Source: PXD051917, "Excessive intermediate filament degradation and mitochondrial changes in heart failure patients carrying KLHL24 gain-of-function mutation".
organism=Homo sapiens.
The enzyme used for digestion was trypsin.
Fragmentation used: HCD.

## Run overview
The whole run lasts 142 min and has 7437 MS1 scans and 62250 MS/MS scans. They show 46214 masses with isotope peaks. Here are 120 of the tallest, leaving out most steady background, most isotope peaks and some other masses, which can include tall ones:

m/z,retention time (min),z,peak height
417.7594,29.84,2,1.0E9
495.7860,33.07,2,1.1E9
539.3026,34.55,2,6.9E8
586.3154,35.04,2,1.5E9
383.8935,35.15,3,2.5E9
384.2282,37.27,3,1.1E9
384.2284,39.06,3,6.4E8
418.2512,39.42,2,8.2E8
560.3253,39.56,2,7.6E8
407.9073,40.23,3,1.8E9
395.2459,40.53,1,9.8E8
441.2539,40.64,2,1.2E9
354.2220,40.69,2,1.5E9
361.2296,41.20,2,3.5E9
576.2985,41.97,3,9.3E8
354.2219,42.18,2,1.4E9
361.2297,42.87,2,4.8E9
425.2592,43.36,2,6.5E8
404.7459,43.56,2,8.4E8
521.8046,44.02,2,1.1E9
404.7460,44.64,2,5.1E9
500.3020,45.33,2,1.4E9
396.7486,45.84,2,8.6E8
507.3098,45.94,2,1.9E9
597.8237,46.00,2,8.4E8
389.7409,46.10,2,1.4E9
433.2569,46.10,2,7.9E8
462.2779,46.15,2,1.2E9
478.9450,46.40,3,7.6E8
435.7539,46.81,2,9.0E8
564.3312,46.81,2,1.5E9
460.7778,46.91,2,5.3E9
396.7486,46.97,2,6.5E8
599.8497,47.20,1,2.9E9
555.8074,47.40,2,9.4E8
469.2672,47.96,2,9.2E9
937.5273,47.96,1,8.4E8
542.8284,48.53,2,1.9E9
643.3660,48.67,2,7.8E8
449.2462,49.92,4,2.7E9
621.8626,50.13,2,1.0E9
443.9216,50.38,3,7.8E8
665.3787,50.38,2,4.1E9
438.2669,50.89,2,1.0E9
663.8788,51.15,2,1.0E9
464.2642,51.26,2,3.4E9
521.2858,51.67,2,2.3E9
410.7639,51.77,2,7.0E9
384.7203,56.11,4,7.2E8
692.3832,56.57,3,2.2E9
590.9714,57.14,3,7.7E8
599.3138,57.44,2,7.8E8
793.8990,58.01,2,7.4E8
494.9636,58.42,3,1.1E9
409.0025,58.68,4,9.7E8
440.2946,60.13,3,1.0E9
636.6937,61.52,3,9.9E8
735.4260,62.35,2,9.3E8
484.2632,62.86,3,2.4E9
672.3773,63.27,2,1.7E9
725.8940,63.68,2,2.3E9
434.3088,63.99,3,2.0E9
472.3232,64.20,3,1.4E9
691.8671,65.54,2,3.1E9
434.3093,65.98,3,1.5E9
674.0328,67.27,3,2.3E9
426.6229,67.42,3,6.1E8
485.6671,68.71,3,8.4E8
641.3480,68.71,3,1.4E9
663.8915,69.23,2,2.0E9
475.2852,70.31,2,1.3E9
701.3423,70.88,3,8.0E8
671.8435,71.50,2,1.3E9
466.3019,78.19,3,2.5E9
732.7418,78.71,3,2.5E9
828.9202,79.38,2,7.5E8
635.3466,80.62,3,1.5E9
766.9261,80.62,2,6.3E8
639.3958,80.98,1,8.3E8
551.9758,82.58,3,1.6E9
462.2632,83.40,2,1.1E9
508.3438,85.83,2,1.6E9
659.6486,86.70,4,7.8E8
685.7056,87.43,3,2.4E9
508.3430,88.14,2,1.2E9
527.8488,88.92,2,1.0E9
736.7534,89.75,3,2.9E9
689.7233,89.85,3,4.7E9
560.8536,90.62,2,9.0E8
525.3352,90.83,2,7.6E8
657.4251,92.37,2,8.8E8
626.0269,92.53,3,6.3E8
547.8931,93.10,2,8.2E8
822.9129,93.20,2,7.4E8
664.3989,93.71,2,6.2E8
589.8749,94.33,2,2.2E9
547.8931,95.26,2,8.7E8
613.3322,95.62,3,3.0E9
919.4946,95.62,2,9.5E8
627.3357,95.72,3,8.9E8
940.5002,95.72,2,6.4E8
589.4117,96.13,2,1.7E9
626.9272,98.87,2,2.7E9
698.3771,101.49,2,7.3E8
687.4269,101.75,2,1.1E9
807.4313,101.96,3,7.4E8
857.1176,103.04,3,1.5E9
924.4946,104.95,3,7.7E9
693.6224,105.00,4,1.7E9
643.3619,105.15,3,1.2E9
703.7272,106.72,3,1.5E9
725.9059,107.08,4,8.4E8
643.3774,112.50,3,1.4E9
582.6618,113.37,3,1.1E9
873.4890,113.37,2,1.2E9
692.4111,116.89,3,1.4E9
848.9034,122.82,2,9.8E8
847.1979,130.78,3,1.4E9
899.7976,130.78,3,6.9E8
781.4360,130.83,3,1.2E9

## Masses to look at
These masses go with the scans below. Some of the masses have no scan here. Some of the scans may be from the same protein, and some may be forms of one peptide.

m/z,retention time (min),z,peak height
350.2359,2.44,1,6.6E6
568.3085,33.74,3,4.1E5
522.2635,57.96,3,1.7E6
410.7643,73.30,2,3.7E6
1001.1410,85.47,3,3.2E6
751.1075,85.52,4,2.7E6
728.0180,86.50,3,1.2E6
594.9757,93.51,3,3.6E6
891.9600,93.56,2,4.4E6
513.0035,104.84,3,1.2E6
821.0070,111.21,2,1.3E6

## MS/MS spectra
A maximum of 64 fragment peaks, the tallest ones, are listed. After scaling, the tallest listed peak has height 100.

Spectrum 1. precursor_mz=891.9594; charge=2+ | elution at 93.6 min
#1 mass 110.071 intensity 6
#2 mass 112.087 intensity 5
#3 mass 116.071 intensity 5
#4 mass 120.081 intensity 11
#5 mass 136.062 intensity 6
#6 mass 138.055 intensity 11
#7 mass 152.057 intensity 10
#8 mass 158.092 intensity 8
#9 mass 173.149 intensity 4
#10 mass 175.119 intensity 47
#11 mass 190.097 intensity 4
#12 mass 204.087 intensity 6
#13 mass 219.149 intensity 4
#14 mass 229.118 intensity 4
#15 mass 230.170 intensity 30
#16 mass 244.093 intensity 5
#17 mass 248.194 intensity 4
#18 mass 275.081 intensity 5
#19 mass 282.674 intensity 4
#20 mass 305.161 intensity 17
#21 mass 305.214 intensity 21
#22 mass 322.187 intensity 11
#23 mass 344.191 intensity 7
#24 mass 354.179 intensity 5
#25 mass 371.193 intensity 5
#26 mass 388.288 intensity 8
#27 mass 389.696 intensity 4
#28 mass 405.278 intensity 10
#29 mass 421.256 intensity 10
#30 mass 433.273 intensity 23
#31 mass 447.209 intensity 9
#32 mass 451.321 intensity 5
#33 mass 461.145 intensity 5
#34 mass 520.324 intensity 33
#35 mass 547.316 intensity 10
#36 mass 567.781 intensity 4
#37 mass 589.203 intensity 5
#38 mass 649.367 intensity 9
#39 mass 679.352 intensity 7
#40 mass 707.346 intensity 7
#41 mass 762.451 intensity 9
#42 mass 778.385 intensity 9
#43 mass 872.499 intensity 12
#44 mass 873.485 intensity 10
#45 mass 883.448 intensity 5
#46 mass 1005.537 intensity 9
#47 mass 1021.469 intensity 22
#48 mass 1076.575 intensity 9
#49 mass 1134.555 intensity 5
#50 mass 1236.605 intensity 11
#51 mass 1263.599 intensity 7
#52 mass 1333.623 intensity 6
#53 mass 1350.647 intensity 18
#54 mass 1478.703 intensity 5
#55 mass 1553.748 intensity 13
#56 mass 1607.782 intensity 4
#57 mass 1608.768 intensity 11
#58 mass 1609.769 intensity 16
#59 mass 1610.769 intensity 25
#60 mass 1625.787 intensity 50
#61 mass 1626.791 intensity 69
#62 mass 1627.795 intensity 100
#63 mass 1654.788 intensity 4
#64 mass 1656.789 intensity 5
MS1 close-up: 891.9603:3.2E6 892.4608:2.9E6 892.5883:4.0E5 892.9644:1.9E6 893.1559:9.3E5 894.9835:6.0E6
Candidate peptides: {"[TMTpro]-QNC[Carbamidomethyl]ADQIEVVFR": "confident"}
Peak identities: 175.119 -> y1 | 322.187 -> y2 | 421.256 -> y3 | 520.324 -> y4 | 649.367 -> y5 | 762.451 -> y6 | 1005.537 -> y8 | 1076.575 -> y9 | 1236.605 -> y10 | 1350.647 -> y11 | 433.273 -> b1 | 547.316 -> b2 | 707.346 -> b3 | 778.385 -> b4 | 1021.469 -> b6 | 1134.555 -> b7 | 1263.599 -> b8 | 158.092 -> y1-NH3 | 305.161 -> y2-NH3 | 872.499 -> y7-H2O | 873.485 -> y7-NH3 | 1333.623 -> y11-NH3 | 405.278 -> a1 | 679.352 -> a3 | 883.448 -> precursor-NH3++ | 229.118 -> EV internal | 244.093 -> DQ internal | 275.081 -> NC[Carbamidomethyl] internal | 371.193 -> QIE internal | 461.145 -> NC[Carbamidomethyl]AD internal | 112.087 -> immonium R-NH3 | 120.081 -> immonium F | 305.214 -> cleaved tag

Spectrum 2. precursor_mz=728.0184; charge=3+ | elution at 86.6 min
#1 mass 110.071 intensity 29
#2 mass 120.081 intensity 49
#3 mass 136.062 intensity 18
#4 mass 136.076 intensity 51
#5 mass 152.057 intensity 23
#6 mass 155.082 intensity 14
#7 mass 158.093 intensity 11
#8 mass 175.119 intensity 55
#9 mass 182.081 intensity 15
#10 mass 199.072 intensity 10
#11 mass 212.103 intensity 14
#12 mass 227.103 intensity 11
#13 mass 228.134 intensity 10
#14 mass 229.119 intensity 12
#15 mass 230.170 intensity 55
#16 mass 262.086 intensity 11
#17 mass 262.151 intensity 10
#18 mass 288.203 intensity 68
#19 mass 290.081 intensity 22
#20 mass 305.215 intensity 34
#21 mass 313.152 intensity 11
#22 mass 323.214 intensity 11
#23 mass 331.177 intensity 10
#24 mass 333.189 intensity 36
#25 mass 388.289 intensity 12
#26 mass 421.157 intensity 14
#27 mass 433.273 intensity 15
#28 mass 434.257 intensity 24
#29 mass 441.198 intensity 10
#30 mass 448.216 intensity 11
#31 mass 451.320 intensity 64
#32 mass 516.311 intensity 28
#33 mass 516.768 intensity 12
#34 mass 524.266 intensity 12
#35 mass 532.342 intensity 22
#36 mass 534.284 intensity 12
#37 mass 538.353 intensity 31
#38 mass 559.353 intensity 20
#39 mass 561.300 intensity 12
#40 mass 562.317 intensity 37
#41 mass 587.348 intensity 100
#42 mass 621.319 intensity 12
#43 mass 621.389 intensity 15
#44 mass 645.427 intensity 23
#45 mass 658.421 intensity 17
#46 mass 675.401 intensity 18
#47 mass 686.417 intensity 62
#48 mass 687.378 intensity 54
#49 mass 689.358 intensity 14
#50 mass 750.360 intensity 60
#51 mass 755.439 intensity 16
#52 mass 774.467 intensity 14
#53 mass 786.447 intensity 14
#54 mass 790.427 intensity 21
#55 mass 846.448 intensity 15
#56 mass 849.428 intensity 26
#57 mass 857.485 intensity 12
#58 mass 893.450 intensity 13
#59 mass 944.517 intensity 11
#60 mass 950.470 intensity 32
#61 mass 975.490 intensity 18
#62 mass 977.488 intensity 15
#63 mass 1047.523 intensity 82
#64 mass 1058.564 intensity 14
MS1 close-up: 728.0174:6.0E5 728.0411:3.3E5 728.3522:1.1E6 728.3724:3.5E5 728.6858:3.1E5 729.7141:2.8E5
Candidate peptides: {"[TMTpro]-PGGAVC[Carbamidomethyl]EC[Carbamidomethyl]PGGFQLDASR": "confident"}
Peak identities: 175.119 -> y1 | 262.151 -> y2 | 333.189 -> y3 | 448.216 -> y4 | 561.300 -> y5 | 689.358 -> y6 | 893.450 -> y8 | 950.470 -> y9 | 1047.523 -> y10 | 524.266 -> y10++ | 516.311 -> b3 | 587.348 -> b4 | 686.417 -> b5 | 846.448 -> b6 | 975.490 -> b7 | 158.093 -> y1-NH3 | 559.353 -> a4 | 658.421 -> a5 | 212.103 -> PGG internal | 228.134 -> GAV internal | 120.081 -> immonium F | 305.215 -> cleaved tag

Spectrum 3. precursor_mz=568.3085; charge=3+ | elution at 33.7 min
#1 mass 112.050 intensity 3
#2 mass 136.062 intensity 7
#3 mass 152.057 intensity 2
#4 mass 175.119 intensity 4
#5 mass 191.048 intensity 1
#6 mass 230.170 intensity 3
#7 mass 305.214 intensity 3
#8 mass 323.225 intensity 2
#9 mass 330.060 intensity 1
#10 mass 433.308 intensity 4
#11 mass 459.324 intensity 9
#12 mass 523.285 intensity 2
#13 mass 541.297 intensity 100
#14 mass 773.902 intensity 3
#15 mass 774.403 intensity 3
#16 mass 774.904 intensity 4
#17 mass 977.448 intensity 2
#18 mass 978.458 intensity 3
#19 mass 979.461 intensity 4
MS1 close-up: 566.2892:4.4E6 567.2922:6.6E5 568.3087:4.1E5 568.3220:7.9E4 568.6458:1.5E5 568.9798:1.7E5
Candidate peptides: no peptide assigned

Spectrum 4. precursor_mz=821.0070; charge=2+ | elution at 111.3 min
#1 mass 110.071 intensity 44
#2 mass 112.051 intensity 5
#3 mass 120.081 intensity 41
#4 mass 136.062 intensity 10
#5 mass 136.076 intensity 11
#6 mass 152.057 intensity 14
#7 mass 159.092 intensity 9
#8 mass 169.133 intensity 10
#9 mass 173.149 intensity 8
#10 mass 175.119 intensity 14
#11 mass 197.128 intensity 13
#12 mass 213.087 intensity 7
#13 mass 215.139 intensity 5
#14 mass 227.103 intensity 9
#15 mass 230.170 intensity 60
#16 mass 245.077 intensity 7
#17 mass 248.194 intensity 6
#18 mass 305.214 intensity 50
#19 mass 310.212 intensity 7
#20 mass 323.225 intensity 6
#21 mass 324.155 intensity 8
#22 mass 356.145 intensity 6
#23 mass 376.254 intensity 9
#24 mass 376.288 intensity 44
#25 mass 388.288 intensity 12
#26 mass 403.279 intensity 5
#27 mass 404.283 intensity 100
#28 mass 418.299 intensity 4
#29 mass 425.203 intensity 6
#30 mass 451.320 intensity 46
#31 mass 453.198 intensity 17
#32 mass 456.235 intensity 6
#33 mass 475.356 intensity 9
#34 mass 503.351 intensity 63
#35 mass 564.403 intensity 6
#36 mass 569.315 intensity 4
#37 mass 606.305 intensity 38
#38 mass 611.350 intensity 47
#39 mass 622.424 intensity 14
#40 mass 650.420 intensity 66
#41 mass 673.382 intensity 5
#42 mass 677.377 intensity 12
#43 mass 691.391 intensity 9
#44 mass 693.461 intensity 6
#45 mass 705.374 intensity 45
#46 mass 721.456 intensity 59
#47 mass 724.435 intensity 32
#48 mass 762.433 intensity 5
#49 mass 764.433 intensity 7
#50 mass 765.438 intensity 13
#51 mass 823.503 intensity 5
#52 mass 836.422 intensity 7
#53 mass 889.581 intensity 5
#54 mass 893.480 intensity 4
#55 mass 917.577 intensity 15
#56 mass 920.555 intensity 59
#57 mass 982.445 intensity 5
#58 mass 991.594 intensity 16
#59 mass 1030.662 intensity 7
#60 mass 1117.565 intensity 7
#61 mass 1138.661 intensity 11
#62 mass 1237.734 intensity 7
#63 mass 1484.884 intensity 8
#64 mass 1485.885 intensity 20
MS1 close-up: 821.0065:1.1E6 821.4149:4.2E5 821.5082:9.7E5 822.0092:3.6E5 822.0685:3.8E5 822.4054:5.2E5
Candidate peptides: {"[TMTpro]-VVFAPVIC[Carbamidomethyl]K[TMTpro]": "confident"}
Peak identities: 451.320 -> y1 | 611.350 -> y2 | 724.435 -> y3 | 823.503 -> y4 | 920.555 -> y5 | 991.594 -> y6 | 1138.661 -> y7 | 1237.734 -> y8 | 404.283 -> b1 | 503.351 -> b2 | 650.420 -> b3 | 721.456 -> b4 | 917.577 -> b6 | 1030.662 -> b7 | 376.288 -> a1 | 475.356 -> a2 | 622.424 -> a3 | 693.461 -> a4 | 889.581 -> a6 | 169.133 -> PV-CO internal | 197.128 -> PV internal | 310.212 -> PVI internal | 120.081 -> immonium F | 305.214 -> cleaved tag

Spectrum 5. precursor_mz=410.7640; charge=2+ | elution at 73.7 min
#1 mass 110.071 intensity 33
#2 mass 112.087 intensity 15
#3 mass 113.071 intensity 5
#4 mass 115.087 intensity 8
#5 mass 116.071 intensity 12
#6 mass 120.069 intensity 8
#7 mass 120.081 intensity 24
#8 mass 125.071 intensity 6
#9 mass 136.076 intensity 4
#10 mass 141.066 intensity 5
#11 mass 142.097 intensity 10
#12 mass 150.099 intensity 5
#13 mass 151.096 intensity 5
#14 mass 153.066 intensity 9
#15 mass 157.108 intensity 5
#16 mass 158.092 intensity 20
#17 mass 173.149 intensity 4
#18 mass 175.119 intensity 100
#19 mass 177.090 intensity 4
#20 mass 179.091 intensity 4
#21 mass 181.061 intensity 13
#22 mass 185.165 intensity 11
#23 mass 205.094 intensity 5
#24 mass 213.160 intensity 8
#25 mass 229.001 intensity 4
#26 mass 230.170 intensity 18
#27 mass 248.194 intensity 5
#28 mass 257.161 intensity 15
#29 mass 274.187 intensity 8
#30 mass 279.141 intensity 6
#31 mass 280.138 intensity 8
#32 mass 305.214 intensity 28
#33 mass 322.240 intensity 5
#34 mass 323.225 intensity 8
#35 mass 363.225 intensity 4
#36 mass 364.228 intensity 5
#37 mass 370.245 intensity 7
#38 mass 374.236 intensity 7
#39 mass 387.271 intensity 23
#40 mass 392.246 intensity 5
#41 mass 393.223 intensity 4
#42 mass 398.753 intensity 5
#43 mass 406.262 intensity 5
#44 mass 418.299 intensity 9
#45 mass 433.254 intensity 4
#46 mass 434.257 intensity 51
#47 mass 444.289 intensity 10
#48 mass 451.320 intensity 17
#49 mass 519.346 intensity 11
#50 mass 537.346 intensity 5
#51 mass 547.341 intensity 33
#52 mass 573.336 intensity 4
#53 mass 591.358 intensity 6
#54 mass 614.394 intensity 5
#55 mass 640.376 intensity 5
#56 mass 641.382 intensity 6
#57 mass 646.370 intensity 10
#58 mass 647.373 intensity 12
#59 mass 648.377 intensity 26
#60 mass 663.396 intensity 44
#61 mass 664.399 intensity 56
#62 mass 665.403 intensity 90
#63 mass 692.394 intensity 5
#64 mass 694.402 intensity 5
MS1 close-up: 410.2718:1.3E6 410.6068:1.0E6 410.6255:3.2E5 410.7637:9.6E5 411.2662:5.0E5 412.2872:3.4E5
Candidate peptides: unassigned

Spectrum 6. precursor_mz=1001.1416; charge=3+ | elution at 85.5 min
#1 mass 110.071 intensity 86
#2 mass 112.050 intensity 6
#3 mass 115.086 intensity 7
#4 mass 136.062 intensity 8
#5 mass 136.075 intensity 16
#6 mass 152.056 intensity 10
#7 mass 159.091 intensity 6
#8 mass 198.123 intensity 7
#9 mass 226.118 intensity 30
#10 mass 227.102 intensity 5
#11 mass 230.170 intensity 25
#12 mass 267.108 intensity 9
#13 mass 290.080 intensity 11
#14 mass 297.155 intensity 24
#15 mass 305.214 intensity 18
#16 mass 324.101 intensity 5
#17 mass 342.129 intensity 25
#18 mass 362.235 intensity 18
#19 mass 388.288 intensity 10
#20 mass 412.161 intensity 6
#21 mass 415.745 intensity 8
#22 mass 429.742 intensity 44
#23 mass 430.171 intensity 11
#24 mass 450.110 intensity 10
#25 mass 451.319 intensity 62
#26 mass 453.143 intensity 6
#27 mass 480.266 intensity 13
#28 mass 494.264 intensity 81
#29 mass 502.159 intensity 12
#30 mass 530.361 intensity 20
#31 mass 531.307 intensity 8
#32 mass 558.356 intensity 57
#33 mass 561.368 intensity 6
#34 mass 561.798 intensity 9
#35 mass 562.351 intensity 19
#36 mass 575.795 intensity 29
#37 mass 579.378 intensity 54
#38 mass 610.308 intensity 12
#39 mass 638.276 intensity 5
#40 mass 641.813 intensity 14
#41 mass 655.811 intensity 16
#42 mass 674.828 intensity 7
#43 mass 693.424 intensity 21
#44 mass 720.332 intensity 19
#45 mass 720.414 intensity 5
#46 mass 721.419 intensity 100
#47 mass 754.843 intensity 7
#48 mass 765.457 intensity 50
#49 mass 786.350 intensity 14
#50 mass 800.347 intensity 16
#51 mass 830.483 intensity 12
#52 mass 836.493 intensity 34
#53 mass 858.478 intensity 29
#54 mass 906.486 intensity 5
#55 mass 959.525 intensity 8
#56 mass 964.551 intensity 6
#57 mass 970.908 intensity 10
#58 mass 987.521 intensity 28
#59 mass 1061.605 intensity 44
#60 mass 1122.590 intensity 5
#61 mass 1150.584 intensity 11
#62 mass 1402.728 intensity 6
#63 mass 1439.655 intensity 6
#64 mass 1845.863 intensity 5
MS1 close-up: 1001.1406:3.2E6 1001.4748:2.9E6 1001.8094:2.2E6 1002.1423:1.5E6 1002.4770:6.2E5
Candidate peptides: {"[TMTpro]-GPVYHEYC[Carbamidomethyl]EC[Carbamidomethyl]PEDPQAWQK[TMTpro]": "confident"}
Peak identities: 451.319 -> y1 | 579.378 -> y2 | 765.457 -> y3 | 836.493 -> y4 | 964.551 -> y5 | 1061.605 -> y6 | 531.307 -> y6++ | 1402.728 -> y9 | 362.235 -> b1 | 558.356 -> b3 | 721.419 -> b4 | 858.478 -> b5 | 429.742 -> b5++ | 987.521 -> b6 | 494.264 -> b6++ | 1150.584 -> b7 | 575.795 -> b7++ | 655.811 -> b8++ | 1439.655 -> b9 | 720.332 -> b9++ | 800.347 -> b10++ | 970.908 -> b13++ | 561.368 -> y2-H2O | 562.351 -> y2-NH3 | 530.361 -> a3 | 693.424 -> a4 | 830.483 -> a5 | 959.525 -> a6 | 1122.590 -> a7 | 198.123 -> PQ-CO internal | 226.118 -> PQ internal | 227.102 -> PE internal | 267.108 -> HE internal | 290.080 -> C[Carbamidomethyl]E internal | 297.155 -> PQA internal | 324.101 -> YC[Carbamidomethyl] internal | 342.129 -> PED internal | 412.161 -> YHE-H2O internal | 430.171 -> YHE internal | 450.110 -> C[Carbamidomethyl]EC[Carbamidomethyl] internal | 453.143 -> EYC[Carbamidomethyl] internal | 502.159 -> C[Carbamidomethyl]PED internal | 638.276 -> PEDPQA internal | 110.071 -> immonium H | 136.075 -> immonium Y | 159.091 -> immonium W | 305.214 -> cleaved tag

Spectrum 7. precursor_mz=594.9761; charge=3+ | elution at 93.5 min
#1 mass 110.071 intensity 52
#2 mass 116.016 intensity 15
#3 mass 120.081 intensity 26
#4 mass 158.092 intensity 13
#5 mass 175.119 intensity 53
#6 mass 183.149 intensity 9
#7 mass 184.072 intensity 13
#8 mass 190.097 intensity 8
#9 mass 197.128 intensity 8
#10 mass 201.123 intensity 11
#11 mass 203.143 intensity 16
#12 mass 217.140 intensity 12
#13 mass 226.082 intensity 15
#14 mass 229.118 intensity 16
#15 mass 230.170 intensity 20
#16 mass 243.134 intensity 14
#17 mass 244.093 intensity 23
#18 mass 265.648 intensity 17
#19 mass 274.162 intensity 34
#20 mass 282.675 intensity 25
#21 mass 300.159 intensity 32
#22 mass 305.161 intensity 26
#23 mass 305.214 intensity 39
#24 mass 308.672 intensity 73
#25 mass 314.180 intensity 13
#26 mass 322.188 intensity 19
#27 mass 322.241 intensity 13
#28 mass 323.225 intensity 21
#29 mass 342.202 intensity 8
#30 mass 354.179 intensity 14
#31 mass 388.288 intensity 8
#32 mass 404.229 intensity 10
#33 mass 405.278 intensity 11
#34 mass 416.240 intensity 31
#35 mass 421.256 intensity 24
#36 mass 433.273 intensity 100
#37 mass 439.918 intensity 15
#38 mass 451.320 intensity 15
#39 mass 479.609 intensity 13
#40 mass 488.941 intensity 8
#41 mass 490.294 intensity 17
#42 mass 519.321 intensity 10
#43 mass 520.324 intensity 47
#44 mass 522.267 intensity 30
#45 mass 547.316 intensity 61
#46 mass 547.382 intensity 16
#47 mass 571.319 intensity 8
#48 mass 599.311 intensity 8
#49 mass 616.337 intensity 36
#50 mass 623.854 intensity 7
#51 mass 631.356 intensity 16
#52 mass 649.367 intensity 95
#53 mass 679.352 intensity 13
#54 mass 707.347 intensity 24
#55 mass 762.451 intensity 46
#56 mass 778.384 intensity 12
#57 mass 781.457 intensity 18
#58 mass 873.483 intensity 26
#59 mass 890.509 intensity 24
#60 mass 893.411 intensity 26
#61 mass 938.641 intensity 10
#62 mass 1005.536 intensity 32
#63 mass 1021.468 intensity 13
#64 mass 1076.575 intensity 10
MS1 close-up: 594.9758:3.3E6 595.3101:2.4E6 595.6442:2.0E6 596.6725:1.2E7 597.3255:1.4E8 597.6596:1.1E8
The same neutral mass as scan 1, at another charge and at about the same time. Recurring here: that scan's y1, y2, y3, y4, y5, y6, y8 and y9.
Candidate peptides: {"[TMTpro]-QNC[Carbamidomethyl]ADQIEVVFR": "confident"}
Peak identities: 175.119 -> y1 | 322.188 -> y2 | 421.256 -> y3 | 520.324 -> y4 | 649.367 -> y5 | 762.451 -> y6 | 890.509 -> y7 | 1005.536 -> y8 | 1076.575 -> y9 | 433.273 -> b1 | 547.316 -> b2 | 707.347 -> b3 | 778.384 -> b4 | 893.411 -> b5 | 1021.468 -> b6 | 158.092 -> y1-NH3 | 305.161 -> y2-NH3 | 404.229 -> y3-NH3 | 631.356 -> y5-H2O | 873.483 -> y7-NH3 | 405.278 -> a1 | 519.321 -> a2 | 679.352 -> a3 | 201.123 -> EV-CO internal | 229.118 -> EV internal | 243.134 -> IE internal | 244.093 -> DQ internal | 342.202 -> IEV internal | 120.081 -> immonium F | 305.214 -> cleaved tag

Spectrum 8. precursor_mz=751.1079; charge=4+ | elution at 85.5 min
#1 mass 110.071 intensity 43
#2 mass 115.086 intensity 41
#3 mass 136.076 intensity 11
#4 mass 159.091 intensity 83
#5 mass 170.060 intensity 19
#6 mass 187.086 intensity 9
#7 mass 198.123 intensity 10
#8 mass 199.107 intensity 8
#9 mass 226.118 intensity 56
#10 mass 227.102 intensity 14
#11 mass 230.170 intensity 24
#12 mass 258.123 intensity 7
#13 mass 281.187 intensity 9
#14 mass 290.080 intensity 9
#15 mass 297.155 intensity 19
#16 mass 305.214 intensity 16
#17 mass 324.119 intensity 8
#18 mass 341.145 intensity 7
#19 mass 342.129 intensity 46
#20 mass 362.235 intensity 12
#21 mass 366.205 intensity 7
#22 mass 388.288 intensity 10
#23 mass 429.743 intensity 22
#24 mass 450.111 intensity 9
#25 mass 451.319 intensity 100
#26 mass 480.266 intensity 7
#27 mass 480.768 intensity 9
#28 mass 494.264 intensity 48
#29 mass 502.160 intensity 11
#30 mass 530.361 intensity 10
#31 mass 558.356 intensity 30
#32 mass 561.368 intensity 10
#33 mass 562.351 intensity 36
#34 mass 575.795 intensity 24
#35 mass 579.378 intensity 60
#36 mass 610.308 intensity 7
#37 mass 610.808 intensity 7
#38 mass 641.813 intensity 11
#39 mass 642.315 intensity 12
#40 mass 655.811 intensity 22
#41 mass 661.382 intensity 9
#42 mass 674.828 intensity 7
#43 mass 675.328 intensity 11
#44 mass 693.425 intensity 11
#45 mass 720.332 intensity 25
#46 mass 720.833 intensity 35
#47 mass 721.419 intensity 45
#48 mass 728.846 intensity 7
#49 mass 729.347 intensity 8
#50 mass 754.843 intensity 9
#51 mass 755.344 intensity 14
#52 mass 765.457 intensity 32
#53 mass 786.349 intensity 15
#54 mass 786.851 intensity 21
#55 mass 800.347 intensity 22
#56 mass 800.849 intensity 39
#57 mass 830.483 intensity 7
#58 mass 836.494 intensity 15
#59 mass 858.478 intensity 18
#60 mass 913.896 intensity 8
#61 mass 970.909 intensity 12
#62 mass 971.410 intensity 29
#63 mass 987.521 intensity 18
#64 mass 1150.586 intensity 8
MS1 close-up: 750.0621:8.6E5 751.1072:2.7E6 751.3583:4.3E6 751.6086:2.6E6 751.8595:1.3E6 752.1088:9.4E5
The same neutral mass as scan 6, in a different charge state and at about the same time. The peaks in common include scan 6's b8++, b9++, b10++, b13++, y1, y2, y3 and y4.
Candidate peptides: {"[TMTpro]-GPVYHEYC[Carbamidomethyl]EC[Carbamidomethyl]PEDPQAWQK[TMTpro]": "confident"}
Peak identities: 451.319 -> y1 | 579.378 -> y2 | 765.457 -> y3 | 836.494 -> y4 | 362.235 -> b1 | 558.356 -> b3 | 721.419 -> b4 | 858.478 -> b5 | 429.743 -> b5++ | 987.521 -> b6 | 494.264 -> b6++ | 1150.586 -> b7 | 575.795 -> b7++ | 655.811 -> b8++ | 720.332 -> b9++ | 800.347 -> b10++ | 970.909 -> b13++ | 561.368 -> y2-H2O | 562.351 -> y2-NH3 | 530.361 -> a3 | 693.425 -> a4 | 830.483 -> a5 | 198.123 -> PQ-CO internal | 199.107 -> PE-CO internal | 226.118 -> PQ internal | 227.102 -> PE internal | 258.123 -> AW internal | 290.080 -> C[Carbamidomethyl]E internal | 297.155 -> PQA internal | 324.119 -> PED-H2O internal | 341.145 -> DPQ internal | 342.129 -> PED internal | 450.111 -> C[Carbamidomethyl]EC[Carbamidomethyl] internal | 502.160 -> C[Carbamidomethyl]PED internal | 110.071 -> immonium H | 136.076 -> immonium Y | 159.091 -> immonium W | 305.214 -> cleaved tag | 720.833 -> b9++ isotope | 800.849 -> b10++ isotope

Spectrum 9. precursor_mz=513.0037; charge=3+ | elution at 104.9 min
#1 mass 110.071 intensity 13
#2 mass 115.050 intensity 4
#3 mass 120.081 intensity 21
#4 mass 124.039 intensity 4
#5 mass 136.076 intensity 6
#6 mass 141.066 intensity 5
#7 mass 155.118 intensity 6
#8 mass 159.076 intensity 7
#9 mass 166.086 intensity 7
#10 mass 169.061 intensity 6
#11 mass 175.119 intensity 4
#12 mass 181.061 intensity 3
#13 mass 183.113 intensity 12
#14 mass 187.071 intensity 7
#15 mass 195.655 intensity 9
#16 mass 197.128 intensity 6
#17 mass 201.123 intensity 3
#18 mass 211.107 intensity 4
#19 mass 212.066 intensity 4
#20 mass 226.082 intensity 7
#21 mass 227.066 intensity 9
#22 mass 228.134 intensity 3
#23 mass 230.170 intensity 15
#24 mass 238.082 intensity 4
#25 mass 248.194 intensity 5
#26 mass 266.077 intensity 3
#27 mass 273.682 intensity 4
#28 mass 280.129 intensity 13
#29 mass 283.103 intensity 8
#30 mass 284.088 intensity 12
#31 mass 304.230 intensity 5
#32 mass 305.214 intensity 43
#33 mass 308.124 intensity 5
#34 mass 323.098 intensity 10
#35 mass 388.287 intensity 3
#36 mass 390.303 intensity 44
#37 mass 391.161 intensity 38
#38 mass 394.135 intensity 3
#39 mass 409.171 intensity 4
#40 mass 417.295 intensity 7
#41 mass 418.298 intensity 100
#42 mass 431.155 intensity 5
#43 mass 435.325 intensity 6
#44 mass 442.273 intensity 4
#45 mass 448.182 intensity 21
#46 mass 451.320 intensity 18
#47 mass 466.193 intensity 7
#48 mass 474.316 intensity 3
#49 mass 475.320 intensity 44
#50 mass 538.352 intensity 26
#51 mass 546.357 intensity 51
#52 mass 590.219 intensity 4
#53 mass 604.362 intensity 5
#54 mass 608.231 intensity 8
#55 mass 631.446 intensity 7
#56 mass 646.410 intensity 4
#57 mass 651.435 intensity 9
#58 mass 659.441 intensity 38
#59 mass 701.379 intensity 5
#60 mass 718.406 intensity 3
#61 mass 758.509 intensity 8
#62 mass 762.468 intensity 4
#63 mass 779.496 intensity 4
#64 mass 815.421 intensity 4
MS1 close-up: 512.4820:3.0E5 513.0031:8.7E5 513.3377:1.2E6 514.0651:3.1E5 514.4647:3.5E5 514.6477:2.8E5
Candidate peptides: {"[TMTpro]-LQLVQLSK[TMTpro]": "confident"}
Peak identities: 451.320 -> y1 | 538.352 -> y2 | 651.435 -> y3 | 779.496 -> y4 | 418.298 -> b1 | 546.357 -> b2 | 659.441 -> b3 | 758.509 -> b4 | 762.468 -> y4-NH3 | 390.303 -> a1 | 631.446 -> a3 | 183.113 -> LS-H2O internal | 201.123 -> LS internal | 228.134 -> VQ internal | 305.214 -> cleaved tag

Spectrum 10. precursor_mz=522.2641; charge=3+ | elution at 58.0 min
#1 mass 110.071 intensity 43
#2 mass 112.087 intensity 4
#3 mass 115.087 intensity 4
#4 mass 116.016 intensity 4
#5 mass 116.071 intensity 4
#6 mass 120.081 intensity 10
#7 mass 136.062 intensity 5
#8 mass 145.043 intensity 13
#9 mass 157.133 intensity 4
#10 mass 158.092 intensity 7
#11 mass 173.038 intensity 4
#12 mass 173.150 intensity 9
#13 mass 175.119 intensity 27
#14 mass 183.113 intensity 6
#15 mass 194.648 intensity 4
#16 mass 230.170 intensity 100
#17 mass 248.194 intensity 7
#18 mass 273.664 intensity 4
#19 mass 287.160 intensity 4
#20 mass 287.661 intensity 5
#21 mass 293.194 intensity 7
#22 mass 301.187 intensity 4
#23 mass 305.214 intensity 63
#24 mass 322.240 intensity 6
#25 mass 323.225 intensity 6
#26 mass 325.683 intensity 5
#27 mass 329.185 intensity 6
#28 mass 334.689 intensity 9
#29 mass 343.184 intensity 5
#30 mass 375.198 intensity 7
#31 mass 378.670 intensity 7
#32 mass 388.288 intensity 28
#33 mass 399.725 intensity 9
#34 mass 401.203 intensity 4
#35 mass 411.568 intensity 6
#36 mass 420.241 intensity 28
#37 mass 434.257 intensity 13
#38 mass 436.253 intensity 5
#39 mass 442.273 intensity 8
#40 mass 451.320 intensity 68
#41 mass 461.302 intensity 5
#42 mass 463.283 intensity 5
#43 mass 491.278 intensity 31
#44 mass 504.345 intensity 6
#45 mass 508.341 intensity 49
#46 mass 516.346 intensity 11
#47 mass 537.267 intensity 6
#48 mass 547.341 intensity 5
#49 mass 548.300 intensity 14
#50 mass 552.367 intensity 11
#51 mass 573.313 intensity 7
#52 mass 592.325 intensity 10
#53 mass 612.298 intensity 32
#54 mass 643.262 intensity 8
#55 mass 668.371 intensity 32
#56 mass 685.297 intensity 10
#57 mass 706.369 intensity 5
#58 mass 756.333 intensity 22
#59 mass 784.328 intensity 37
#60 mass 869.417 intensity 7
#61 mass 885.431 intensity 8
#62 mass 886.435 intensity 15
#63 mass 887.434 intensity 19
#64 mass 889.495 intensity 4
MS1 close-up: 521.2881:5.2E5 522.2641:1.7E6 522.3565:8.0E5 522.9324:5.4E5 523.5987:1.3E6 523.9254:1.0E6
Candidate peptides: none found

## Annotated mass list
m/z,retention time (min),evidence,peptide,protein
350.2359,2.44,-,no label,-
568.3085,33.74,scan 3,no label,-
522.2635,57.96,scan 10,no label,-
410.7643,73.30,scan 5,no label,-
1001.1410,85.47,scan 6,[TMTpro]-GPVYHEYC[Carbamidomethyl]EC[Carbamidomethyl]PEDPQAWQK[TMTpro],POGLUT3
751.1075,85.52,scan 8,[TMTpro]-GPVYHEYC[Carbamidomethyl]EC[Carbamidomethyl]PEDPQAWQK[TMTpro],POGLUT3
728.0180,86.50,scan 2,[TMTpro]-PGGAVC[Carbamidomethyl]EC[Carbamidomethyl]PGGFQLDASR,LTBP3
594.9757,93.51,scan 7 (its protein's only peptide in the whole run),[TMTpro]-QNC[Carbamidomethyl]ADQIEVVFR,MRPS30 (rests on one peptide)
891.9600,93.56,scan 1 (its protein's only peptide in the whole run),[TMTpro]-QNC[Carbamidomethyl]ADQIEVVFR,MRPS30 (rests on one peptide)
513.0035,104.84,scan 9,[TMTpro]-LQLVQLSK[TMTpro],POGLUT3
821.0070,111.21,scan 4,[TMTpro]-VVFAPVIC[Carbamidomethyl]K[TMTpro],LTBP3

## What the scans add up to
- Scans 2 and 4: 2 peptides of Latent-transforming growth factor beta-binding protein 3 (LTBP3, Q9NS15). These scans cover residues 64-72 and 1232-1249 of its 1303 residues.
- Scans 6, 8 and 9: 2 peptides of Protein O-glucosyltransferase 3 (POGLUT3, Q7Z4H8). These scans cover residues 134-152 and 323-330 of its 507 residues.